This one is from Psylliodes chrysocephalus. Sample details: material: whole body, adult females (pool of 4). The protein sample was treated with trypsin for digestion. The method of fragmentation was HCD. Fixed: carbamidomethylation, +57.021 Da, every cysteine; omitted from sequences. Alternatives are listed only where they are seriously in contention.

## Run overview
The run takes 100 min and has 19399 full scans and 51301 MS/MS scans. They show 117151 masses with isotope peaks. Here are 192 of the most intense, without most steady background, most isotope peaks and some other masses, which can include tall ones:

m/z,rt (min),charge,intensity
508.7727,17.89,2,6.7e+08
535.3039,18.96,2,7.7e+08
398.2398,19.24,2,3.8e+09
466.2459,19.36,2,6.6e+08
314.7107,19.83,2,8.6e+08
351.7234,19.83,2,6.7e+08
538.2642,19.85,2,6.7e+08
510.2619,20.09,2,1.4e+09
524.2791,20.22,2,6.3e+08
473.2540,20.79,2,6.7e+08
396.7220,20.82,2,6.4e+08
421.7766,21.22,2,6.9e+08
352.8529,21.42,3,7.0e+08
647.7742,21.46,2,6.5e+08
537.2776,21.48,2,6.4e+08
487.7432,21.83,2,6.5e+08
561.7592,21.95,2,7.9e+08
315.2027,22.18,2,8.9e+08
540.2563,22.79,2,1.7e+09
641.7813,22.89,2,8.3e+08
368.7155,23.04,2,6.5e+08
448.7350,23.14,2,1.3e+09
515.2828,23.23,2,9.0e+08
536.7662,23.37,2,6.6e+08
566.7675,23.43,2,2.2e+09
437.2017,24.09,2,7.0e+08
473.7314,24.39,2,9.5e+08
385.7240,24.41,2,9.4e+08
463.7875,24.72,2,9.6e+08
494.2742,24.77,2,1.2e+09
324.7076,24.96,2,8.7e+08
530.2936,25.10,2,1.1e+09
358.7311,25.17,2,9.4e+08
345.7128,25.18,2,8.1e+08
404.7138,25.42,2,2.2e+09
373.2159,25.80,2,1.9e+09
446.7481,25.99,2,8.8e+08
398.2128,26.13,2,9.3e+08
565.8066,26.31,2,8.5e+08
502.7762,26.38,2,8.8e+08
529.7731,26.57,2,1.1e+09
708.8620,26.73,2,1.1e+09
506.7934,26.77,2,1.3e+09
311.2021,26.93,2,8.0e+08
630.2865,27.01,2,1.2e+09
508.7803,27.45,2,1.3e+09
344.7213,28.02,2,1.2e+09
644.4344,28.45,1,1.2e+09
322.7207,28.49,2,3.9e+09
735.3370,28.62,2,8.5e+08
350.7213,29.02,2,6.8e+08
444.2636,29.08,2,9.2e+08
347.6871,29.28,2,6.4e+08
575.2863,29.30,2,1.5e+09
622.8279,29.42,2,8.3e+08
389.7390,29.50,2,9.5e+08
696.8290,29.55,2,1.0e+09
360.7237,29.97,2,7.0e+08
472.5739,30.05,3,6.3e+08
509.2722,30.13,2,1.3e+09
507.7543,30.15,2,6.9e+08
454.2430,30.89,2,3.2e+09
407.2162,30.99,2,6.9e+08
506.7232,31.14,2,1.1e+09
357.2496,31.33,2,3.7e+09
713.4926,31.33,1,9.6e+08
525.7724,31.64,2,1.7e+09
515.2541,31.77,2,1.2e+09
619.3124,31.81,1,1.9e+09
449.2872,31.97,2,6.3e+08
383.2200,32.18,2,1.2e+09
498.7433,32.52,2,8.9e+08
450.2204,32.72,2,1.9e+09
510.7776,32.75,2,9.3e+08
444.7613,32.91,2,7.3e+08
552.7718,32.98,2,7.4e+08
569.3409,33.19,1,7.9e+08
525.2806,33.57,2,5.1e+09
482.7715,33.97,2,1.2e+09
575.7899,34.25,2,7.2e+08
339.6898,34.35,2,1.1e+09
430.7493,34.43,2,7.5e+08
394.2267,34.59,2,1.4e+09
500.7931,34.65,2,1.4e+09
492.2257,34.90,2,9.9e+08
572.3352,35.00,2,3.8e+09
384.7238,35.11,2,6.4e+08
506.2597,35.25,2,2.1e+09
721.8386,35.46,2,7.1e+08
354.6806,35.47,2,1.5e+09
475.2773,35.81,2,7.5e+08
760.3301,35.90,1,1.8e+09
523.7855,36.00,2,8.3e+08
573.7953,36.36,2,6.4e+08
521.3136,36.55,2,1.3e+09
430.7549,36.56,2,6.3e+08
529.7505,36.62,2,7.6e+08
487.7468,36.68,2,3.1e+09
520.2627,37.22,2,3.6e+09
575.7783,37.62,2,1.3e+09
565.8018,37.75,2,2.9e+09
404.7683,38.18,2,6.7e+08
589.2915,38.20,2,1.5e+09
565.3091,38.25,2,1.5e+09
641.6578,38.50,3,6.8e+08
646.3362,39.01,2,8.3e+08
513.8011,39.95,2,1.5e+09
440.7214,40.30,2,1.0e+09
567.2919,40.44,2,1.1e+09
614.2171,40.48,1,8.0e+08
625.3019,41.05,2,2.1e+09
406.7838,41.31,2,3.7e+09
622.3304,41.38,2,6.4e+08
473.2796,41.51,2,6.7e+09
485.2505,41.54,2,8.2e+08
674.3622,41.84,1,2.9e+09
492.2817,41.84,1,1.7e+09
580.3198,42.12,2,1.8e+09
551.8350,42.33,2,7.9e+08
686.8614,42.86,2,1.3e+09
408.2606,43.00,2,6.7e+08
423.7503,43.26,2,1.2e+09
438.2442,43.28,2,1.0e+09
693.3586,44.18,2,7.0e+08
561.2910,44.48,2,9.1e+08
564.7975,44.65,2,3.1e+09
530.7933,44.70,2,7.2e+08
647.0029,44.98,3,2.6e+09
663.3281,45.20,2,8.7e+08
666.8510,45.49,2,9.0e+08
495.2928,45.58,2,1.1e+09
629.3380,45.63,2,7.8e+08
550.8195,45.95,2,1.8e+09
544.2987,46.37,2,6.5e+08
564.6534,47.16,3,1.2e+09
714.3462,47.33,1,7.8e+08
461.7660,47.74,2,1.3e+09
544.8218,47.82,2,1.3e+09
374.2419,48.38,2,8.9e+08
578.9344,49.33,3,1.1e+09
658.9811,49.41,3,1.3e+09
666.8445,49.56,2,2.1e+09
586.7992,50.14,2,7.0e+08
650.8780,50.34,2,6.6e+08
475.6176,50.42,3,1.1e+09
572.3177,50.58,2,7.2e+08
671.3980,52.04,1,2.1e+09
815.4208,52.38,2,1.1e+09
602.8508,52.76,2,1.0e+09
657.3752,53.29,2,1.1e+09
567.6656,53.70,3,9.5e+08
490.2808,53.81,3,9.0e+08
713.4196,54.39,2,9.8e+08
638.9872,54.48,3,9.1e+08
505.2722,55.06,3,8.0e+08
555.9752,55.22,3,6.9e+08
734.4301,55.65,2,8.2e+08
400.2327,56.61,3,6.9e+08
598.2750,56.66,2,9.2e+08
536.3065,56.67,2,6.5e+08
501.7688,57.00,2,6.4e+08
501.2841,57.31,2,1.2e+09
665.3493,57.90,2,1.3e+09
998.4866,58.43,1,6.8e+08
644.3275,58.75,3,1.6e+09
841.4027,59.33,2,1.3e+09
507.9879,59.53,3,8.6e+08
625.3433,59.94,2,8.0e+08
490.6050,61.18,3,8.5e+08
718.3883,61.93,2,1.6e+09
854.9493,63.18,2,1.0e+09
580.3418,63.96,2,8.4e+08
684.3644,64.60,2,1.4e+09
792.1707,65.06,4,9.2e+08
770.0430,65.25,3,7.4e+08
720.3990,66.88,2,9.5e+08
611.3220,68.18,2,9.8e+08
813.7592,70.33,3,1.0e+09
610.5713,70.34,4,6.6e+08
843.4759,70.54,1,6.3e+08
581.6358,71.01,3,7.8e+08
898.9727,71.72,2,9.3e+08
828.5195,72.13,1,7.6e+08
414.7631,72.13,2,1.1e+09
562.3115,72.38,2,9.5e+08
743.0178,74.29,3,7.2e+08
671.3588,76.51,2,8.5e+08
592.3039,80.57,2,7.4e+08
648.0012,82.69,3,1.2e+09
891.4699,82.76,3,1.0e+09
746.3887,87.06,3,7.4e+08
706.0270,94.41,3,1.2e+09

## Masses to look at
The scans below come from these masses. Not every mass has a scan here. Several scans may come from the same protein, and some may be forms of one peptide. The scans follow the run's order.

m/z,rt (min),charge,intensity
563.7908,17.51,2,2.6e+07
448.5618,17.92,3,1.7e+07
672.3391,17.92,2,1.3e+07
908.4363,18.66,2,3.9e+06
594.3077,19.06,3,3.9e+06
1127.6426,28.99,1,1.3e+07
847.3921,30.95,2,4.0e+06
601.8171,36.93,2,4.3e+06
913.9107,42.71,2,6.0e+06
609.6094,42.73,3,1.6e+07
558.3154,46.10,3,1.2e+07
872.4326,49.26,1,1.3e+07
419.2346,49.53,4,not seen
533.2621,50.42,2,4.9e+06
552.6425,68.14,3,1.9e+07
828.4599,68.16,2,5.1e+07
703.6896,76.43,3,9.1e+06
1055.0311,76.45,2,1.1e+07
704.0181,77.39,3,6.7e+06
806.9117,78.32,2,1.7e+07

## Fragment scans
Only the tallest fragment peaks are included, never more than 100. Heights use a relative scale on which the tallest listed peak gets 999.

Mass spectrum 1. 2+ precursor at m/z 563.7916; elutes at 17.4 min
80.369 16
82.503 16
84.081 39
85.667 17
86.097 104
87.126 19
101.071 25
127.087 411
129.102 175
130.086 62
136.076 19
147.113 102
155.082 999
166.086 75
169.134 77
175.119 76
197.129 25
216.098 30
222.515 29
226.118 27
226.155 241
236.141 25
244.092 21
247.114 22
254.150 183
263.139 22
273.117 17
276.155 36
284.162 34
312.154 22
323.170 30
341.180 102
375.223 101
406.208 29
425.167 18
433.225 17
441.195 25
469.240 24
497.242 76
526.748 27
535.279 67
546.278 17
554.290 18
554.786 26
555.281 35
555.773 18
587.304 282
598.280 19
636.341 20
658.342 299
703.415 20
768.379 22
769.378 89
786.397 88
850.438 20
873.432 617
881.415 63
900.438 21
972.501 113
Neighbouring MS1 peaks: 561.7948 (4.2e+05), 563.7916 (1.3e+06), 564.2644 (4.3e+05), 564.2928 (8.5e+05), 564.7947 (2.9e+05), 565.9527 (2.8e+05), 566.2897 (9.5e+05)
Peptide call: GPVSQAPDVEK
Conf.: very strong, 99%
Labelled peaks: b(2) (155.082); y(8) (873.432); a(2) (127.087); y(6) (658.342); y(5) (587.304); a(3) (226.155); b(3) (254.150); y(1)-H2O (129.102); y(9) (972.501); y(1) (147.113); b(4) (341.180); y(3) (375.223); y(7)-NH3 (769.378); y(7) (786.397); internal PV-CO (169.134); y(10)^2 (535.279); y(1)-NH3 (130.086); imm K-NH3 (84.081); y(2) (276.155); precursor-NH3^2 (555.281); internal PVS (284.162); b(4)-H2O (323.170); internal SQ (216.098); precursor-H2O^2 (554.786); internal PDVE (441.195); b(3)-H2O (236.141); internal PV (197.129); imm Q (101.071); b(5) (469.240); internal PDV (312.154); y(7)-H2O (768.379)

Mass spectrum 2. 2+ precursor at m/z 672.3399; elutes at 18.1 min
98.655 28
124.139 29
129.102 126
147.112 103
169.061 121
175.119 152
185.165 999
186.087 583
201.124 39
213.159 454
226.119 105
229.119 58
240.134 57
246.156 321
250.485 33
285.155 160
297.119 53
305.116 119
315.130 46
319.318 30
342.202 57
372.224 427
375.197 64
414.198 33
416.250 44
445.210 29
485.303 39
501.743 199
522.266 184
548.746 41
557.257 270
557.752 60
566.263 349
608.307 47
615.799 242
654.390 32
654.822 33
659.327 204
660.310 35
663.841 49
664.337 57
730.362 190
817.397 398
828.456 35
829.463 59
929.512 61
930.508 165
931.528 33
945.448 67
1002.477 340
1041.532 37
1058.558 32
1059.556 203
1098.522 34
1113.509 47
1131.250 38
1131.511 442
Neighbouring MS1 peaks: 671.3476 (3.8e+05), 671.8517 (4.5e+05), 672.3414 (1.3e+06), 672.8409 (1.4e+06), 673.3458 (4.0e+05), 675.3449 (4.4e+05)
Peptide call: LVEGQSAHFEAR
Conf.: very strong, 99%
Labelled peaks: a(2) (185.165); internal GQ (186.087); b(2) (213.159); y(10) (1131.511); y(7) (817.397); y(10)^2 (566.263); y(9) (1002.477); y(2) (246.156); y(10)-H2O^2 (557.257); y(11)^2 (615.799); y(5) (659.327); y(9)^2 (501.743); y(6) (730.362); y(4) (522.266); y(1) (175.119); y(8) (945.448); y(3) (375.197); y(10)-NH3^2 (557.752); internal VE (229.119); b(3) (342.202); internal EGQ-H2O (297.119); y(10)-H2O (1113.509); internal EGQ (315.130); internal VE-CO (201.124); b(10) (1098.522); internal VEGQ (414.198)

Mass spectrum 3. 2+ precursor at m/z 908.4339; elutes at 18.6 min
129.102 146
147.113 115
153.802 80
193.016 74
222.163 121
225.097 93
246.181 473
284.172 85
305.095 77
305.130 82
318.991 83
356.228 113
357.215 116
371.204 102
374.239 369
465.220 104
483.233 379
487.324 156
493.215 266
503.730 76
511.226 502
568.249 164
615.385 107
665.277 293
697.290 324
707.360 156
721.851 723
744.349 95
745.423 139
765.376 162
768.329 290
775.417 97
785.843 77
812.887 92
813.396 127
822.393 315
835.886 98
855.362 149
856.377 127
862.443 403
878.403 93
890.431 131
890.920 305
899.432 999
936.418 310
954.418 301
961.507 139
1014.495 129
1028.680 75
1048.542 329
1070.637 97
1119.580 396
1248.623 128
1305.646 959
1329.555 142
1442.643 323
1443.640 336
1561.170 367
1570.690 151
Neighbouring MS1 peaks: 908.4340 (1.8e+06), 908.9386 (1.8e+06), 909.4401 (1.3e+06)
Peptide call: ATNSHGEASVSCQLQVK
Conf.: very strong, 99%
Labelled peaks: precursor-H2O^2 (899.432); y(12) (1305.646); y(13)^2 (721.851); b(5) (511.226); y(2) (246.181); y(7) (862.443); y(10) (1119.580); a(5) (483.233); y(3) (374.239); b(14)+i (1443.640); y(9) (1048.542); b(7) (697.290); b(14) (1442.643); y(15)^2 (822.393); b(10)-H2O (936.418); b(10) (954.418); b(13)^2 (665.277); b(8) (768.329); b(5)-H2O (493.215); b(6) (568.249); y(14)^2 (765.376); y(4) (487.324); b(15) (1570.690); b(9) (855.362); y(1)-H2O (129.102); b(13) (1329.555); y(8) (961.507); y(11) (1248.623); y(15)-H2O^2 (813.396); y(3)-NH3 (357.215); y(1) (147.113); y(3)-H2O (356.228); y(5) (615.385); y(6) (775.417); internal SH (225.097); b(15)^2 (785.843)

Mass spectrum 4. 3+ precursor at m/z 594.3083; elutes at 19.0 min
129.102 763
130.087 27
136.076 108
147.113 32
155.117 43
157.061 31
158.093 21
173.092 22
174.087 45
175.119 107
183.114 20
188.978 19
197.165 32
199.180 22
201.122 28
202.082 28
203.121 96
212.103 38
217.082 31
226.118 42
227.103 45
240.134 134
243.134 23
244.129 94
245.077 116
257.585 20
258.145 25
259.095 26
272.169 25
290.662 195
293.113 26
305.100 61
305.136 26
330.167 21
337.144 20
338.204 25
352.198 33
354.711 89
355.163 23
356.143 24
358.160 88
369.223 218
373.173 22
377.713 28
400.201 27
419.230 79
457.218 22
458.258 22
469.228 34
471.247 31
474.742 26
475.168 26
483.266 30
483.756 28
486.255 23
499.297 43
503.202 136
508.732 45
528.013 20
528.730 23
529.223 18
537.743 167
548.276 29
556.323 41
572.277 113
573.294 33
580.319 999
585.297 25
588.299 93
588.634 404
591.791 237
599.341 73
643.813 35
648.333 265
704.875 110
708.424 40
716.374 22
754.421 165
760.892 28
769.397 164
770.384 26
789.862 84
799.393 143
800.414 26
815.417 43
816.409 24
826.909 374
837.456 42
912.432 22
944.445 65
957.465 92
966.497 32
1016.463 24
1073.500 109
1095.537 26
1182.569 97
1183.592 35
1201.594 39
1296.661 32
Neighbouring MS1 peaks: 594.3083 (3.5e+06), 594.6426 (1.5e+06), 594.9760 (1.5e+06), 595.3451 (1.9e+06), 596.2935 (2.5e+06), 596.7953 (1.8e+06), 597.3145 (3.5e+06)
Peptide call: KDEILSEEEKPNPPR
Conf.: very strong, 99%
Labelled peaks: y(5) (580.319); precursor-NH3^3 (588.634); y(14)^2 (826.909); y(11)^2 (648.333); y(10)^2 (591.791); y(3) (369.223); y(5)^2 (290.662); y(13)^2 (769.397); internal EK-H2O (240.134); internal DE (245.077); y(12)^2 (704.875); b(9) (1073.500); y(1) (175.119); y(10) (1182.569); b(2) (244.129); precursor-H2O^3 (588.299); y(6)^2 (354.711); internal DEI (358.160); y(7)^2 (419.230); b(5) (599.341); b(8) (944.445); b(2)-NH3 (227.103); b(7) (815.417); y(7) (837.456); b(2)-H2O (226.118); y(6) (708.424); b(10) (1201.594); internal PN (212.103); b(10)-H2O (1183.592); b(4)-NH3 (469.228); y(3)-NH3 (352.198); y(8) (966.497); internal DEIL (471.247); internal SE (217.082); y(4) (483.266); y(9)^2 (548.276); y(13)-NH3^2 (760.892); internal LS (201.122); y(8)^2 (483.756); y(8)-H2O^2 (474.742); internal SEEE (475.168); y(9) (1095.537); internal EE (259.095); y(2) (272.169); internal EK (258.145); b(3)-NH3 (356.143); b(4) (486.255); b(3)-H2O (355.163); internal EI (243.134); b(3) (373.173); a(4) (458.258); internal LSE (330.167); y(1)-NH3 (158.093); internal LS-H2O (183.114)

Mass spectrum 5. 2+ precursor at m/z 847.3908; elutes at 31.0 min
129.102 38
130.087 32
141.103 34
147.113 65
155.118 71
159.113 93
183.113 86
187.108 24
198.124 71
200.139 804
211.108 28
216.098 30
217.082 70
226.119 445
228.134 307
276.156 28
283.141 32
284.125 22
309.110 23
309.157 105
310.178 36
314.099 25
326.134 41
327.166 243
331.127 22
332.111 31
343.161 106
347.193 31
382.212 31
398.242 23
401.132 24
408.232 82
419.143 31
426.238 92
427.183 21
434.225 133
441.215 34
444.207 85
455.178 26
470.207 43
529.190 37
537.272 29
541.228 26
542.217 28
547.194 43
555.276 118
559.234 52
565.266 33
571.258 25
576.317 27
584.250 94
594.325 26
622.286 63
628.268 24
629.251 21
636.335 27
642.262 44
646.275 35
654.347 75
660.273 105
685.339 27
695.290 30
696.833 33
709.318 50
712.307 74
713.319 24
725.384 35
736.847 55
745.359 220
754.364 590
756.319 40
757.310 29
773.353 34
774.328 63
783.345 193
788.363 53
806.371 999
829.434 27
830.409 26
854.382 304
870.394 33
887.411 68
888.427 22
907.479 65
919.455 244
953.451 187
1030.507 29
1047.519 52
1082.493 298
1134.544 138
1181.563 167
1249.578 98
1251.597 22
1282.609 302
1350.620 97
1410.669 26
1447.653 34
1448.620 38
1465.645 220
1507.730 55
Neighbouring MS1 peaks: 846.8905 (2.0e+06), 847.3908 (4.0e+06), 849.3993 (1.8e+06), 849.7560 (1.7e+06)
Peptide call: NIDTDSQLPSGMSAEK at M+1
Conf.: very strong, 99%
Labelled peaks: y(8) (806.371); a(2) (200.139); b(2) (228.134); y(9) (919.455); y(14) (1465.645); y(11) (1134.544); y(4) (434.225); b(3) (343.161); y(12) (1249.578); y(13) (1350.620); b(4) (444.207); internal DT (217.082); b(8) (887.411); y(1) (147.113); b(7) (774.328); y(6) (622.286); y(8)-H2O (788.363); y(10) (1047.519); b(5) (559.234); y(7) (709.318); b(3)-NH3 (326.134); b(7)-H2O (756.319); y(14)-NH3 (1448.620); y(1)-H2O (129.102); b(6) (646.275); y(5) (565.266); y(1)-NH3 (130.087); y(3) (347.193); internal DTDS (419.143); internal DTD (332.111); internal SQ (216.098); y(2) (276.156); b(2)-NH3 (211.108); b(5)-H2O (541.228); internal DTD-H2O (314.099); internal DSQ (331.127); b(4)-NH3 (427.183)

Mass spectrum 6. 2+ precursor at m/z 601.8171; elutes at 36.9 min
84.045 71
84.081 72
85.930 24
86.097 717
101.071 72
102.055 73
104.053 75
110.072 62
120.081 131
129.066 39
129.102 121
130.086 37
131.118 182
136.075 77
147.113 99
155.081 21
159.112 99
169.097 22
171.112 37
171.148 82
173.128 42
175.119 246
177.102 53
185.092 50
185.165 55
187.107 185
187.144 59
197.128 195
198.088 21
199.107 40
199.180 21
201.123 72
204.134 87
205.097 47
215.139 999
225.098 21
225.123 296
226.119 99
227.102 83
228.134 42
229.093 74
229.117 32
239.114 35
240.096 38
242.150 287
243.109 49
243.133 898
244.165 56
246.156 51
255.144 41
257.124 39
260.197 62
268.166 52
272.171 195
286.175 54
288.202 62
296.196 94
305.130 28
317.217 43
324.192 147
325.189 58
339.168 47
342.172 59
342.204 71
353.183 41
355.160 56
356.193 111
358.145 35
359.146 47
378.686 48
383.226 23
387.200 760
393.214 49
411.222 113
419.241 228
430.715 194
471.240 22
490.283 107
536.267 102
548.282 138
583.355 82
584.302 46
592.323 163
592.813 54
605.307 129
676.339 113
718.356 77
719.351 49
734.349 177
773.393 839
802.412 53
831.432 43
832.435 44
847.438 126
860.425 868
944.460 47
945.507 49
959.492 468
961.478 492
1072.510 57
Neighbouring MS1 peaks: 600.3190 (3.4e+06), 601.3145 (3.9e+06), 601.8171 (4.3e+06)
Peptide call: IQNLEDAMIR
Conf.: strong, 90%
Labelled peaks: imm L/I (86.097); y(8) (961.478); b(2)-NH3 (225.123); b(2) (242.150); y(1) (175.119); y(3) (419.241); y(6) (734.349); y(5) (605.307); y(7) (847.438); b(3) (356.193); y(4) (490.283); y(9)-H2O^2 (536.267); imm M (104.053); imm E (102.055); imm Q (101.071); imm E-H2O (84.045); y(2) (288.202); y(9)-NH3 (1072.510); precursor-H2O^2 (592.813); b(3)-NH3 (339.168)
Probable co-eluting peptide: ELVSPQEFPR (2+), giving b(2) (243.133); y(2) (272.171); b(3) (342.204); y(4) (548.282); y(5) (676.339); y(6) (773.393); y(7) (860.425); y(8) (959.492)

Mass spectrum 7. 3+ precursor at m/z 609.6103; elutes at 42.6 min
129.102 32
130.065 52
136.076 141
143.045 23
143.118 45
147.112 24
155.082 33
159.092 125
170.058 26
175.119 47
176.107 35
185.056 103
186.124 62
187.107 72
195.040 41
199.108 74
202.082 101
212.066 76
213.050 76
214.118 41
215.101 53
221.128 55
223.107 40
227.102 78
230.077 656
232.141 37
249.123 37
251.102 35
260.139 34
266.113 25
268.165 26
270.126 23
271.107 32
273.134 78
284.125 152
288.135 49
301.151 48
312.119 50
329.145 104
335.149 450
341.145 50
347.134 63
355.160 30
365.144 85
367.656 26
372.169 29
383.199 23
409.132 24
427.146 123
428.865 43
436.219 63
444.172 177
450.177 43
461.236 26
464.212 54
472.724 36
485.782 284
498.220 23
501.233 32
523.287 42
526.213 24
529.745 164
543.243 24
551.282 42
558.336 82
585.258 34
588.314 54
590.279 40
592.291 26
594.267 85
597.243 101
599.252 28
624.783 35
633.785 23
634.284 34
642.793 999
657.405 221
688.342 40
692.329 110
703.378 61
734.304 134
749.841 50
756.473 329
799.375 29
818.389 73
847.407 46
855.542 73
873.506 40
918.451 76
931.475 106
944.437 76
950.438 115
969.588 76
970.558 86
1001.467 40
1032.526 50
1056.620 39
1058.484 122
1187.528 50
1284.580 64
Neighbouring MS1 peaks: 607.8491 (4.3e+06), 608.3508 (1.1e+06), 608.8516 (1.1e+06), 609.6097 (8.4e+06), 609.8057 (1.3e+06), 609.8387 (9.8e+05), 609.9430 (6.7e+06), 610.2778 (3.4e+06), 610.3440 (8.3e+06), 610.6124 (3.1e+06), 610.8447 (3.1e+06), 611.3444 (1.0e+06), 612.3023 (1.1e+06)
Peptide call: DNVDVPEGGPIHFDCR
Conf.: very strong, 99%
Labelled peaks: y(11)^2 (642.793); b(2) (230.077); y(2) (335.149); b(4) (444.172); y(9)^2 (529.745); internal PEG (284.125); y(5) (734.304); b(4)-NH3 (427.146); y(9) (1058.484); y(12)^2 (692.329); b(3) (329.145); y(4) (597.243); a(2) (202.082); y(10)^2 (594.267); internal PE (227.102); b(2)-NH3 (213.050); b(2)-H2O (212.066); y(7) (944.437); internal PE-CO (199.108); internal VD-CO (187.107); y(11) (1284.580); internal NV-CO (186.124); y(7)-NH3^2 (464.212); internal VD (215.101); y(10) (1187.528); y(13)^2 (749.841); internal PEGG (341.145); b(3)-NH3 (312.119); a(3) (301.151); y(1) (175.119); y(3) (450.177); internal PEGGPI (551.282); internal NV (214.118); y(8) (1001.467); y(7)^2 (472.724); y(10)-H2O^2 (585.258); y(11)-NH3^2 (634.284); internal GP (155.082); y(8)^2 (501.233); y(14)^2 (799.375); y(5)^2 (367.656); internal GPI (268.165); internal PEG-H2O (266.113); b(5) (543.243); b(5)-NH3 (526.213); y(11)-H2O^2 (633.785)
Probable co-eluting peptide: YSNVVVNLVGR (2+), giving y(2) (232.141); b(2) (251.102); b(3) (365.144); y(5) (558.336); y(6) (657.405); y(7) (756.473); y(8) (855.542); y(9) (969.588); y(10) (1056.620)

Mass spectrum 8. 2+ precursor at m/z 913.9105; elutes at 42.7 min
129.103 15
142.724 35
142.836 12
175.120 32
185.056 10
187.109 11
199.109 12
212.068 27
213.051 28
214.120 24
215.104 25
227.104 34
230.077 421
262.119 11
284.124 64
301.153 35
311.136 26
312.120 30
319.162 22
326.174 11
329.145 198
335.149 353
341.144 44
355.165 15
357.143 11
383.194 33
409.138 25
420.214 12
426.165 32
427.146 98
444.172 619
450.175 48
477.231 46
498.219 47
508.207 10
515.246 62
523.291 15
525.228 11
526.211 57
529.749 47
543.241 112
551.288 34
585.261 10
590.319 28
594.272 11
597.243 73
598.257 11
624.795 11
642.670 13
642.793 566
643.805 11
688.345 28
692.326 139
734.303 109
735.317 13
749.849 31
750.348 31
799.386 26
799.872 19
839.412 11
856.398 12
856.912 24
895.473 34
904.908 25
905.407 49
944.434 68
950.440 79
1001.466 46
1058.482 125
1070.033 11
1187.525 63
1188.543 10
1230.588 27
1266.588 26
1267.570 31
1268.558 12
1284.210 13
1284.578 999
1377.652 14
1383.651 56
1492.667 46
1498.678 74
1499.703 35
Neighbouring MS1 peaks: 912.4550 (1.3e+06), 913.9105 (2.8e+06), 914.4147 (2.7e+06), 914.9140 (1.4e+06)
Same neutral mass as scan 7, at another charge and at about the same time. The peaks in common include that scan's y(9)^2, y(10), y(10)^2, y(11), y(11)^2, y(12)^2, y(13)^2 and y(14)^2.
Peptide call: DNVDVPEGGPIHFDCR
Conf.: very strong, 99%
Labelled peaks: y(11) (1284.578); b(4) (444.172); y(11)^2 (642.793); b(2) (230.077); y(2) (335.149); b(3) (329.145); y(12)^2 (692.326); y(9) (1058.482); b(5) (543.241); y(5) (734.303); b(4)-NH3 (427.146); y(13) (1498.678); y(4) (597.243); y(7) (944.434); internal PEG (284.124); y(10) (1187.525); a(5) (515.246); b(5)-NH3 (526.211); y(12) (1383.651); precursor-NH3^2 (905.407); y(3) (450.175); y(9)^2 (529.749); b(14) (1492.667); y(8) (1001.466); internal PEGG (341.144); a(3) (301.153); internal PE (227.104); internal VPEG (383.194); b(4)-H2O (426.165); y(1) (175.120); y(13)^2+i (750.348); y(11)-NH3 (1267.570); y(13)^2 (749.849); b(3)-NH3 (312.120); b(2)-NH3 (213.051); b(2)-H2O (212.068); b(12) (1230.588); y(14)^2 (799.386); b(3)-H2O (311.136); internal VD (215.104); precursor-H2O^2 (904.908); internal NV (214.120); b(13) (1377.652); internal PE-CO (199.109); y(15)^2 (856.398); y(10)^2 (594.272); internal VPE (326.174); internal VD-CO (187.109); b(5)-H2O (525.228); y(10)-H2O^2 (585.261)

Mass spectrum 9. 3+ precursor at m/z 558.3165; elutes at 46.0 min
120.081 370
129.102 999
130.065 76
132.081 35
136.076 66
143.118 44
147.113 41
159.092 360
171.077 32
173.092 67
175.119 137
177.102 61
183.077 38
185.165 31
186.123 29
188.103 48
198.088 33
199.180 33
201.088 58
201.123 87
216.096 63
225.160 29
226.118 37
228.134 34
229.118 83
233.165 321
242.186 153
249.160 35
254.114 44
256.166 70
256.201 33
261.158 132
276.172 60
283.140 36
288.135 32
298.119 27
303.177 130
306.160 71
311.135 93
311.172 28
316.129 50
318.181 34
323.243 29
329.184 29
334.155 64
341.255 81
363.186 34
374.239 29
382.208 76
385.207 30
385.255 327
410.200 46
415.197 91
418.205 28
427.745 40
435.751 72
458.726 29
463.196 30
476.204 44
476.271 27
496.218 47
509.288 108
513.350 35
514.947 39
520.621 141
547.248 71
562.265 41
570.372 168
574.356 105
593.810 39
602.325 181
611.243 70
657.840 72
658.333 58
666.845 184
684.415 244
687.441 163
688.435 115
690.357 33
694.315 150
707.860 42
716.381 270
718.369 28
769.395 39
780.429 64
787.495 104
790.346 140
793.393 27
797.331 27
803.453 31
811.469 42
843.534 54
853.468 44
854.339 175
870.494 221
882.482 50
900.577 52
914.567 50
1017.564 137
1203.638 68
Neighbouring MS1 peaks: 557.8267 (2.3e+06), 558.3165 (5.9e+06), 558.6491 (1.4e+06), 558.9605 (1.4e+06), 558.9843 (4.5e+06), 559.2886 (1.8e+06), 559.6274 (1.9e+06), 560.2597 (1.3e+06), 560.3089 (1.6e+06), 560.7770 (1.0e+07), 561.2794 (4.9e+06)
Peptide call: LKVEWFWNGKPLR
Conf.: very strong, 99%
Labelled peaks: imm F (120.081); imm W (159.092); y(3) (385.255); y(11)^2 (716.381); y(6) (684.415); y(7) (870.494); y(10)^2 (666.845); y(9)^2 (602.325); y(5) (570.372); b(2) (242.186); y(12)^3 (520.621); y(8) (1017.564); y(1) (175.119); y(8)^2 (509.288); internal VEW (415.197); b(3) (341.255); y(10)-H2O^2 (657.840); y(7)^2 (435.751); y(9) (1203.638); y(12)^2 (780.429); y(10)-NH3^2 (658.333); y(7)-NH3 (853.468); y(11)-NH3^2 (707.860); internal VEWF (562.265); y(9)-NH3^2 (593.810); y(4) (513.350); b(6) (803.453); internal EWF (463.196); b(3)-H2O (323.243); b(2)-NH3 (225.160)

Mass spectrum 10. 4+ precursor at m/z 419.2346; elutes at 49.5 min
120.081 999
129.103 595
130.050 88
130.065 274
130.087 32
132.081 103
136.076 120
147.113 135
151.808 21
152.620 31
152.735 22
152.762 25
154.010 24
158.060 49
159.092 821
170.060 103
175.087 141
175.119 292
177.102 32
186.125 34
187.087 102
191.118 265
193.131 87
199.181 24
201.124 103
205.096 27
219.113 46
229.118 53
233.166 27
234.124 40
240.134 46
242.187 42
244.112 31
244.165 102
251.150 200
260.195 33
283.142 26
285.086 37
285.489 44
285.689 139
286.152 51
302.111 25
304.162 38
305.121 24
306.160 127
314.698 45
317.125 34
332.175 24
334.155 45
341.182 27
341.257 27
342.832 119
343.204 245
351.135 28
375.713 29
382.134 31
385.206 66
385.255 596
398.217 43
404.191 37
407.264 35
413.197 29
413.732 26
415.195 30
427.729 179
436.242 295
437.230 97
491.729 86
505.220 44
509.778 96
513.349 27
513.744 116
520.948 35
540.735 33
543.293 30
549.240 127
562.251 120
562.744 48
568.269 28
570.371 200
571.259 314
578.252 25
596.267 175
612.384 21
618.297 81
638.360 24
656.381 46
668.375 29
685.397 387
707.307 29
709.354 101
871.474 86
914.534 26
Relative to scan 9, the neutral mass is about 0.98 Da heavier. Recurring here: that scan's b(2), b(3), y(1), y(3), y(4) and y(5). Shifted by that mass, divided by the ion's charge: that scan's y(6) to 685.397, y(7) to 871.474, y(7)^2 to 436.242, y(8)^2 to 509.778, y(12)^3 to 520.948.
Peptide call: LKVEWFWN[+0.9840]GKPLR
Conf.: very strong, 99%
Labelled peaks: imm F (120.081); imm W (159.092); y(3) (385.255); y(6) (685.397); y(7)^2 (436.242); y(1) (175.119); y(6)^2 (343.204); y(5) (570.371); y(7)-NH3^2 (427.729); y(5)^2 (285.689); internal WF-CO (306.160); internal VE-CO (201.124); y(8)^2 (509.778); y(3)^2 (193.131); y(7) (871.474); internal VE (229.118); b(5) (656.381); internal WF (334.155); b(2) (242.187); y(12)^3 (520.948); internal GK (186.125); internal VEW (415.195); internal KVEW (543.293); y(6)-NH3 (668.375); b(3) (341.257); y(4) (513.349); internal WN[+0.9840] (302.111); b(5)-H2O (638.360)

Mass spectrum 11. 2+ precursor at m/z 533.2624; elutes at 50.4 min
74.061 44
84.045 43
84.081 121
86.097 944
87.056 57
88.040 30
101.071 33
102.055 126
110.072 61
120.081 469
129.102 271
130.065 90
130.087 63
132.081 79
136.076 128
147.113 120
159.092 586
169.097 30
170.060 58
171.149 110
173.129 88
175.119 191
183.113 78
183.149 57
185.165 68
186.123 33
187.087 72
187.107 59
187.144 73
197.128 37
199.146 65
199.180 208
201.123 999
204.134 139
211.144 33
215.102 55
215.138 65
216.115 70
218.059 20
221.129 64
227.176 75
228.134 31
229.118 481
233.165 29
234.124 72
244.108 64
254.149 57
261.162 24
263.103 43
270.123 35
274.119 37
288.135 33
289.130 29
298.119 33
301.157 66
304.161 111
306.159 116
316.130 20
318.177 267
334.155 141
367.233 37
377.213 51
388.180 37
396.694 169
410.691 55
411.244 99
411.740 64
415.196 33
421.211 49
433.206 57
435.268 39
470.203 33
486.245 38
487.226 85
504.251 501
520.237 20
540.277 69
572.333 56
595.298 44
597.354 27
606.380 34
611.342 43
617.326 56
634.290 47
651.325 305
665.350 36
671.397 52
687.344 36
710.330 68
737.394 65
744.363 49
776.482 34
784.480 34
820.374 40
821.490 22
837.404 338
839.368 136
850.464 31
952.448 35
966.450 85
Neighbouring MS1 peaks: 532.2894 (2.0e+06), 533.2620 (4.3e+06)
Peptide call: VEWFWNGK
Conf.: very strong, 99%
Labelled peaks: a(2) (201.123); imm W (159.092); y(4) (504.251); b(2) (229.118); imm F (120.081); y(6) (837.404); y(5) (651.325); y(1)-H2O (129.102); y(3) (318.177); internal WF (334.155); y(2) (204.134); imm E (102.055); imm K-NH3 (84.081); y(1) (147.113); internal WF-CO (306.159); y(4)-NH3 (487.226); y(7) (966.450); y(1)-NH3 (130.087); y(2)-NH3 (187.107); imm N (87.056); y(6)-NH3^2 (410.691); imm E-H2O (84.045); y(6)-NH3 (820.374); y(4)-H2O (486.245); internal EW-H2O (298.119); y(2)-H2O (186.123); internal EW-CO (288.135); b(3) (415.196); internal WFW (520.237); internal EW (316.130)

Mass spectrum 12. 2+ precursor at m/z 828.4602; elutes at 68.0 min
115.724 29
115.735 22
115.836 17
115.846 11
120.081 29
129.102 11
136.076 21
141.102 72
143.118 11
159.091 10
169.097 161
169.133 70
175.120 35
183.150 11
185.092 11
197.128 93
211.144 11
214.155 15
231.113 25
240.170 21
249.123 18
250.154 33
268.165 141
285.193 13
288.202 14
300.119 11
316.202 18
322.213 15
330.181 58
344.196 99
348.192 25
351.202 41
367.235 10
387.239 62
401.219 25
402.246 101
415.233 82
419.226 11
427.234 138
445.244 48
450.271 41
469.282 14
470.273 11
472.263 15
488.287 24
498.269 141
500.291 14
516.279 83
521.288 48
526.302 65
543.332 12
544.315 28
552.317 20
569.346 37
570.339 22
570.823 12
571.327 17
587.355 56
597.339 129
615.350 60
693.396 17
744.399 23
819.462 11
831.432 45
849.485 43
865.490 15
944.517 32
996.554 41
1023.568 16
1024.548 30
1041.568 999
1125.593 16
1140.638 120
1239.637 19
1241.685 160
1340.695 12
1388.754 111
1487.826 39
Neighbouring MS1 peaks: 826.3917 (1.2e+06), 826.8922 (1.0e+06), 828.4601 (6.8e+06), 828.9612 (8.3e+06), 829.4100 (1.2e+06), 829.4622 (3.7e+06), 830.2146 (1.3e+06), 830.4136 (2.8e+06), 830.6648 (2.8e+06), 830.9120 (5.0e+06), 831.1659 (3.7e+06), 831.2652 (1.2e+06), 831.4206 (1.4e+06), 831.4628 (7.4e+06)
Peptide call: APVFTVPLSNIDNLR
Conf.: very strong, 99%
Labelled peaks: y(9) (1041.568); b(2) (169.097); y(11) (1241.685); b(3) (268.165); b(5)-H2O (498.269); b(6)-H2O (597.339); y(10) (1140.638); y(12) (1388.754); y(3) (402.246); internal PVF (344.196); internal PV (197.128); b(5) (516.279); b(4) (415.233); a(2) (141.102); internal PV-CO (169.133); a(4) (387.239); b(6) (615.350); internal VFT-H2O (330.181); a(6) (587.355); y(9)^2 (521.288); internal PVFT (445.244); y(7) (831.432); y(13) (1487.826); y(1) (175.120); b(3)-H2O (250.154); y(8) (944.517); y(9)-NH3 (1024.548); imm F (120.081); internal PVFTV (544.315); internal VFT (348.192); internal FT-H2O (231.113); a(5) (488.287); y(6) (744.399); a(3) (240.170); internal FT (249.123); y(2) (288.202); y(10)^2 (570.823); internal PL (211.144); internal PL-CO (183.150)
Probable co-eluting peptide: DTTTNEFGVEIYLR (2+), giving y(5) (693.396); y(7) (849.485); y(8) (996.554); y(9) (1125.593); y(10) (1239.637)

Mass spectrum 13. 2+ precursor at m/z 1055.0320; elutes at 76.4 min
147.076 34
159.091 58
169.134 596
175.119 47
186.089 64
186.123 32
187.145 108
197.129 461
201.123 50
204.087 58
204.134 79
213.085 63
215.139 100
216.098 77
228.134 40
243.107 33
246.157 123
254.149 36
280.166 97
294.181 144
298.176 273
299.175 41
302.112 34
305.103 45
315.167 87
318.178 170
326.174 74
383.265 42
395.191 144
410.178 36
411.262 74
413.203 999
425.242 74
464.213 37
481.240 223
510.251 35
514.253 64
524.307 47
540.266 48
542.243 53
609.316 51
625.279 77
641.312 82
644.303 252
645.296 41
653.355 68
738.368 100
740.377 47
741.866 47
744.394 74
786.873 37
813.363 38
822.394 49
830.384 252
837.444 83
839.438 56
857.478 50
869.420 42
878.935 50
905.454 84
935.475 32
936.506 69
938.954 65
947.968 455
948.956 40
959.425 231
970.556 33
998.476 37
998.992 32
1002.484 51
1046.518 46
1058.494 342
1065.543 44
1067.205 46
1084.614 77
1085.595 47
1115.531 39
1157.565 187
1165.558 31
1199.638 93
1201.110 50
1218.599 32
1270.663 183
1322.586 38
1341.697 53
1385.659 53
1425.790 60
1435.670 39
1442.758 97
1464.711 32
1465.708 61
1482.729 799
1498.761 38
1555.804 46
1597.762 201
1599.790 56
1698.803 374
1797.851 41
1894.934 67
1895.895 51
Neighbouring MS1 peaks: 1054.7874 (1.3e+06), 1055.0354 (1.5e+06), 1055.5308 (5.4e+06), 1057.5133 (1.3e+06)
Peptide call: LTPVTDPDLVVEWYYNGK
Conf.: very strong, 99%
Labelled peaks: internal PVTD (413.203); y(12) (1482.729); b(2)-H2O (197.129); y(16)^2 (947.968); y(14) (1698.803); y(8) (1058.494); internal TPV (298.176); y(5) (644.303); y(6) (830.384); y(7) (959.425); y(4) (481.240); y(13) (1597.762); y(9) (1157.565); y(3) (318.178); b(3)-H2O (294.181); a(2) (187.145); b(2) (215.139); internal TPV-H2O (280.166); y(2) (204.134); internal PVTDPD (625.279); b(4) (411.262); internal PDLV (425.242); internal PDLVVE (653.355); y(16) (1894.934); y(16)-H2O^2 (938.954); internal DP (213.085); y(12)-NH3 (1465.708); imm W (159.091); y(11) (1385.659); internal VT (201.123); internal PDLVV (524.307); y(12)^2 (741.866); precursor-NH3^2 (1046.518); a(4) (383.265); y(6)-NH3 (813.363); y(4)-NH3 (464.213); y(2)-H2O (186.123); y(12)-H2O (1464.711)

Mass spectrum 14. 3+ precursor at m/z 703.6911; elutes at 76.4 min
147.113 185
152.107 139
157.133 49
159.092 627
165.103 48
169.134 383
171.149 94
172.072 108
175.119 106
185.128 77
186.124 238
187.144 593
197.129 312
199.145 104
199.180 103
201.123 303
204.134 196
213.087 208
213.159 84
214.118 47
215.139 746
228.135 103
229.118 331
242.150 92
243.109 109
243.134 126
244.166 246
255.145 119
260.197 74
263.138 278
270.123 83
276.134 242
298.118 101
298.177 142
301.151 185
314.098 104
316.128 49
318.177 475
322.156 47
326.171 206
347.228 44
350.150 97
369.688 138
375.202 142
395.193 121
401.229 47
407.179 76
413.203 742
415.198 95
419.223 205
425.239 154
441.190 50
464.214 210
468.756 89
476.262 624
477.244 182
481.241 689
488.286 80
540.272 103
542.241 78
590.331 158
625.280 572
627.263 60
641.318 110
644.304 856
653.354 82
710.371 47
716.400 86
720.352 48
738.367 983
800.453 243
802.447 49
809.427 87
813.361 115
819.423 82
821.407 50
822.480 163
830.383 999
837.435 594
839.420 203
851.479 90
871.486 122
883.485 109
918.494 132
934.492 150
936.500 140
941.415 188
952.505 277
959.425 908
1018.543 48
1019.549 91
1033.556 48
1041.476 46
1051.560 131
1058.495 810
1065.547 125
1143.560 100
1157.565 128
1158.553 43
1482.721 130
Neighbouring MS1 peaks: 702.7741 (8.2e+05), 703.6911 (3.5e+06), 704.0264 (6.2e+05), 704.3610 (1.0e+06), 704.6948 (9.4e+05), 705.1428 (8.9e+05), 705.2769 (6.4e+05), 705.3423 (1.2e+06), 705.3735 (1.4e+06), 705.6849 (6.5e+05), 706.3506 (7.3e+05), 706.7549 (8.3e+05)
Same neutral mass as scan 13, in a different charge state and at about the same time. Shared peaks include scan 13's y(3), y(4), y(5), y(6), y(7), y(8), y(9) and y(12).
Peptide call: LTPVTDPDLVVEWYYNGK
Conf.: very strong, 99%
Labelled peaks: y(6) (830.383); y(7) (959.425); y(5) (644.304); y(8) (1058.495); b(2) (215.139); internal PVTD (413.203); y(4) (481.241); imm W (159.092); a(2) (187.144); internal PVTDPD (625.280); y(3) (318.177); internal DL (229.118); b(2)-H2O (197.129); internal VT (201.123); b(9) (952.505); y(2)-H2O (186.124); y(4)-NH3 (464.214); internal DP (213.087); internal PDL (326.171); b(8) (839.420); y(2) (204.134); y(7)-H2O (941.415); y(1) (147.113); y(3)-NH3 (301.151); internal PDLV (425.239); b(9)-H2O (934.492); internal TPV (298.177); b(10) (1051.560); y(12) (1482.721); y(9) (1157.565); y(6)-NH3 (813.361); internal NG (172.072); internal VV (199.145); internal EW-H2O (298.118); internal WY (350.150); internal VEW (415.198); internal VV-CO (171.149); internal LV (213.159); internal PDLVVE (653.354); y(6)-NH3^2 (407.179); b(8)-H2O (821.407); internal EW (316.128); b(10)-H2O (1033.556); internal WY-CO (322.156); y(8)-NH3 (1041.476)

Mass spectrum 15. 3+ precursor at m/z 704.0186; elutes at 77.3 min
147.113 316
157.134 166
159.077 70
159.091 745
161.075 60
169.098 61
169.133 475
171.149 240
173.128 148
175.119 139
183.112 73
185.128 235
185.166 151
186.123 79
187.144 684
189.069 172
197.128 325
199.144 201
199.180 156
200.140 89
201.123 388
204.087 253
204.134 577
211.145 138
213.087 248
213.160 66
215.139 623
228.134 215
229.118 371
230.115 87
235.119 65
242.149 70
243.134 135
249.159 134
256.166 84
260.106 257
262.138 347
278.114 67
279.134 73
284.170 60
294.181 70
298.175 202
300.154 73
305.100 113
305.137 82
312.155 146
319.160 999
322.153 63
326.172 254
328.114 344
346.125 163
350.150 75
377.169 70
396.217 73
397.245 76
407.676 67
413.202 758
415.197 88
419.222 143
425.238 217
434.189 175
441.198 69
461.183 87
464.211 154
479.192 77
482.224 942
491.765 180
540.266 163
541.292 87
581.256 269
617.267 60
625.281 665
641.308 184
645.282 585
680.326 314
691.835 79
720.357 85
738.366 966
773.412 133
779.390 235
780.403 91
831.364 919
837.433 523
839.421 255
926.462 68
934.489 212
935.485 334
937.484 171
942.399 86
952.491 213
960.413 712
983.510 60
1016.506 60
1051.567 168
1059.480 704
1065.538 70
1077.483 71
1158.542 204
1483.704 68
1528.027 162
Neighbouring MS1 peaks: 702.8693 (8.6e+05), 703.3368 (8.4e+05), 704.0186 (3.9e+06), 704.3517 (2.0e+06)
Relative to scan 14, this peptide measures about 0.98 Da heavier. Recurring here: scan 14's b(2), b(8), b(9), b(10), y(1) and y(2). Shifted by that mass: that scan's y(3) to 319.160, y(4) to 482.224, y(5) to 645.282, y(6) to 831.364, y(7) to 960.413.
Peptide call: LTPVTDPDLVVEWYYN[+0.9840]GK
Conf.: very strong, 99%
Labelled peaks: y(3) (319.160); y(4) (482.224); y(6) (831.364); internal PVTD (413.202); imm W (159.091); y(7) (960.413); y(8) (1059.480); a(2) (187.144); internal PVTDPD (625.281); b(2) (215.139); y(5) (645.282); y(2) (204.134); internal VT (201.123); internal DL (229.118); internal DPD (328.114); b(2)-H2O (197.128); y(1) (147.113); b(8) (839.421); internal PDL (326.172); internal DP (213.087); internal VV-CO (171.149); internal PDLV (425.238); b(9) (952.491); b(9)-H2O (934.489); y(9) (1158.542); internal TPV (298.175); internal VV (199.144); b(10) (1051.567); y(4)-H2O (464.211); internal LV-CO (185.166); internal VT-CO (173.128); internal VEW (415.197); internal EWY-H2O (461.183); y(7)-H2O (942.399); y(2)-H2O (186.123); internal EWY (479.192); internal WY (350.150); internal VT-H2O (183.112); b(3)-H2O (294.181); internal DPDL (441.198); y(12) (1483.704); y(6)-NH3^2 (407.676); internal LV (213.160); internal WY-CO (322.153)

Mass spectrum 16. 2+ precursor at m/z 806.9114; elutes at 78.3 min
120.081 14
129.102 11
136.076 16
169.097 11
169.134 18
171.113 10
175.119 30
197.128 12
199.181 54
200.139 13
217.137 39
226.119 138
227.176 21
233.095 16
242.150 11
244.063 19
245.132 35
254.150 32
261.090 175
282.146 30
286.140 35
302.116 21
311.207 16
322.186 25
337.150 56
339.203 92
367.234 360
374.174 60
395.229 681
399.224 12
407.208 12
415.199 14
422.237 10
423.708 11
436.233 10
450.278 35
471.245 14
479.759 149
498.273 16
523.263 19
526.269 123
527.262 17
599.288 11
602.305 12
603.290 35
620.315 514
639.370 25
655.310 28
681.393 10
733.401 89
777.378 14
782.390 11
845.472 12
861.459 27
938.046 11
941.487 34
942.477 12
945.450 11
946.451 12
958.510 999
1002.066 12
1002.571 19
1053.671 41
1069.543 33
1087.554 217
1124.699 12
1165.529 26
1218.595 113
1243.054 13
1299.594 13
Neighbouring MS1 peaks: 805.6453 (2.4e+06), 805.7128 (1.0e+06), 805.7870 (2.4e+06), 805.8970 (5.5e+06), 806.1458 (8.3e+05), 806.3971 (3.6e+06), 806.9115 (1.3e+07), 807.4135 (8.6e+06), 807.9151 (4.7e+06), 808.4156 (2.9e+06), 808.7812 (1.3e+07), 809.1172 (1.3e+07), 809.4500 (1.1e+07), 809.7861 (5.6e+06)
Peptide call: [-17.0265]-QGIIMEPQLPSNFR
Conf.: very strong, 99%
Labelled peaks: y(8) (958.510); b(4) (395.229); y(5) (620.315); a(4) (367.234); y(9) (1087.554); internal ME (261.090); y(8)^2 (479.759); internal PQ (226.119); b(5) (526.269); y(10) (1218.595); internal PQL (339.203); y(6) (733.401); internal IME (374.174); internal II-CO (199.181); internal IM-CO (217.137); internal IM (245.132); y(5)-NH3 (603.290); y(8)-NH3 (941.487); y(9)-H2O (1069.543); a(3) (254.150); y(1) (175.119); b(3) (282.146); b(6) (655.310); y(7) (861.459); y(2) (322.186); internal II (227.176); y(4) (523.263); internal ME-CO (233.095); a(5) (498.273); imm F (120.081); y(8)-NH3^2 (471.245); y(5)-H2O (602.305); internal QL (242.150); y(3) (436.233); internal GI (171.113)

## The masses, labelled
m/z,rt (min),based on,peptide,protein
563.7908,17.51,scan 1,GPVSQAPDVEK,Titin (A0A9P0D1M7)
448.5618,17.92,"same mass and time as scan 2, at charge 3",LVEGQSAHFEAR,Titin (A0A9P0D1M7)
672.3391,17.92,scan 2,LVEGQSAHFEAR,Titin (A0A9P0D1M7)
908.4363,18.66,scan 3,ATNSHGEASVSCQLQVK,Titin (A0A9P0D1M7)
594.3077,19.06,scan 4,KDEILSEEEKPNPPR,Titin (A0A9P0D1M7)
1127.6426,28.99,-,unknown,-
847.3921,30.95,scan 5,NIDTDSQLPSGMSAEK at M+1,Titin (A0A9P0D1M7)
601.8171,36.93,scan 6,IQNLEDAMIR,Titin (A0A9P0D1M7)
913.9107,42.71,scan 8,DNVDVPEGGPIHFDCR,Titin (A0A9P0D1M7)
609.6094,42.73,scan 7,DNVDVPEGGPIHFDCR,Titin (A0A9P0D1M7)
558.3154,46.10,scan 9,LKVEWFWNGKPLR,Titin (A0A9P0D1M7)
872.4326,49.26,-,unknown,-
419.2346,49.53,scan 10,LKVEWFWN[+0.9840]GKPLR,Titin (A0A9P0D1M7)
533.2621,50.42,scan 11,VEWFWNGK,Titin (A0A9P0D1M7)
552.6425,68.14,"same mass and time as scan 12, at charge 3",APVFTVPLSNIDNLR,Titin (A0A9P0D1M7)
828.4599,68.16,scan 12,APVFTVPLSNIDNLR,Titin (A0A9P0D1M7)
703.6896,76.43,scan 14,LTPVTDPDLVVEWYYNGK,Titin (A0A9P0D1M7)
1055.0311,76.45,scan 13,LTPVTDPDLVVEWYYNGK,Titin (A0A9P0D1M7)
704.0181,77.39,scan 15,LTPVTDPDLVVEWYYN[+0.9840]GK,Titin (A0A9P0D1M7)
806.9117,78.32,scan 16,[-17.0265]-QGIIMEPQLPSNFR,Titin (A0A9P0D1M7)

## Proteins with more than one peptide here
- Scans 1, 2, 3, 4, 5, 6, 7, 8, 9, 10, 11, 12, 13, 14, 15 and 16: 12 peptides of Titin (PSYICH_LOCUS13344, A0A9P0D1M7). These scans cover residues 3256-3285, 3359-3368, 3381-3395, 3414-3426, 3596-3612, 3615-3628, 3644-3658, 3665-3680, 3754-3769 and 3776-3786 of its 4818 residues.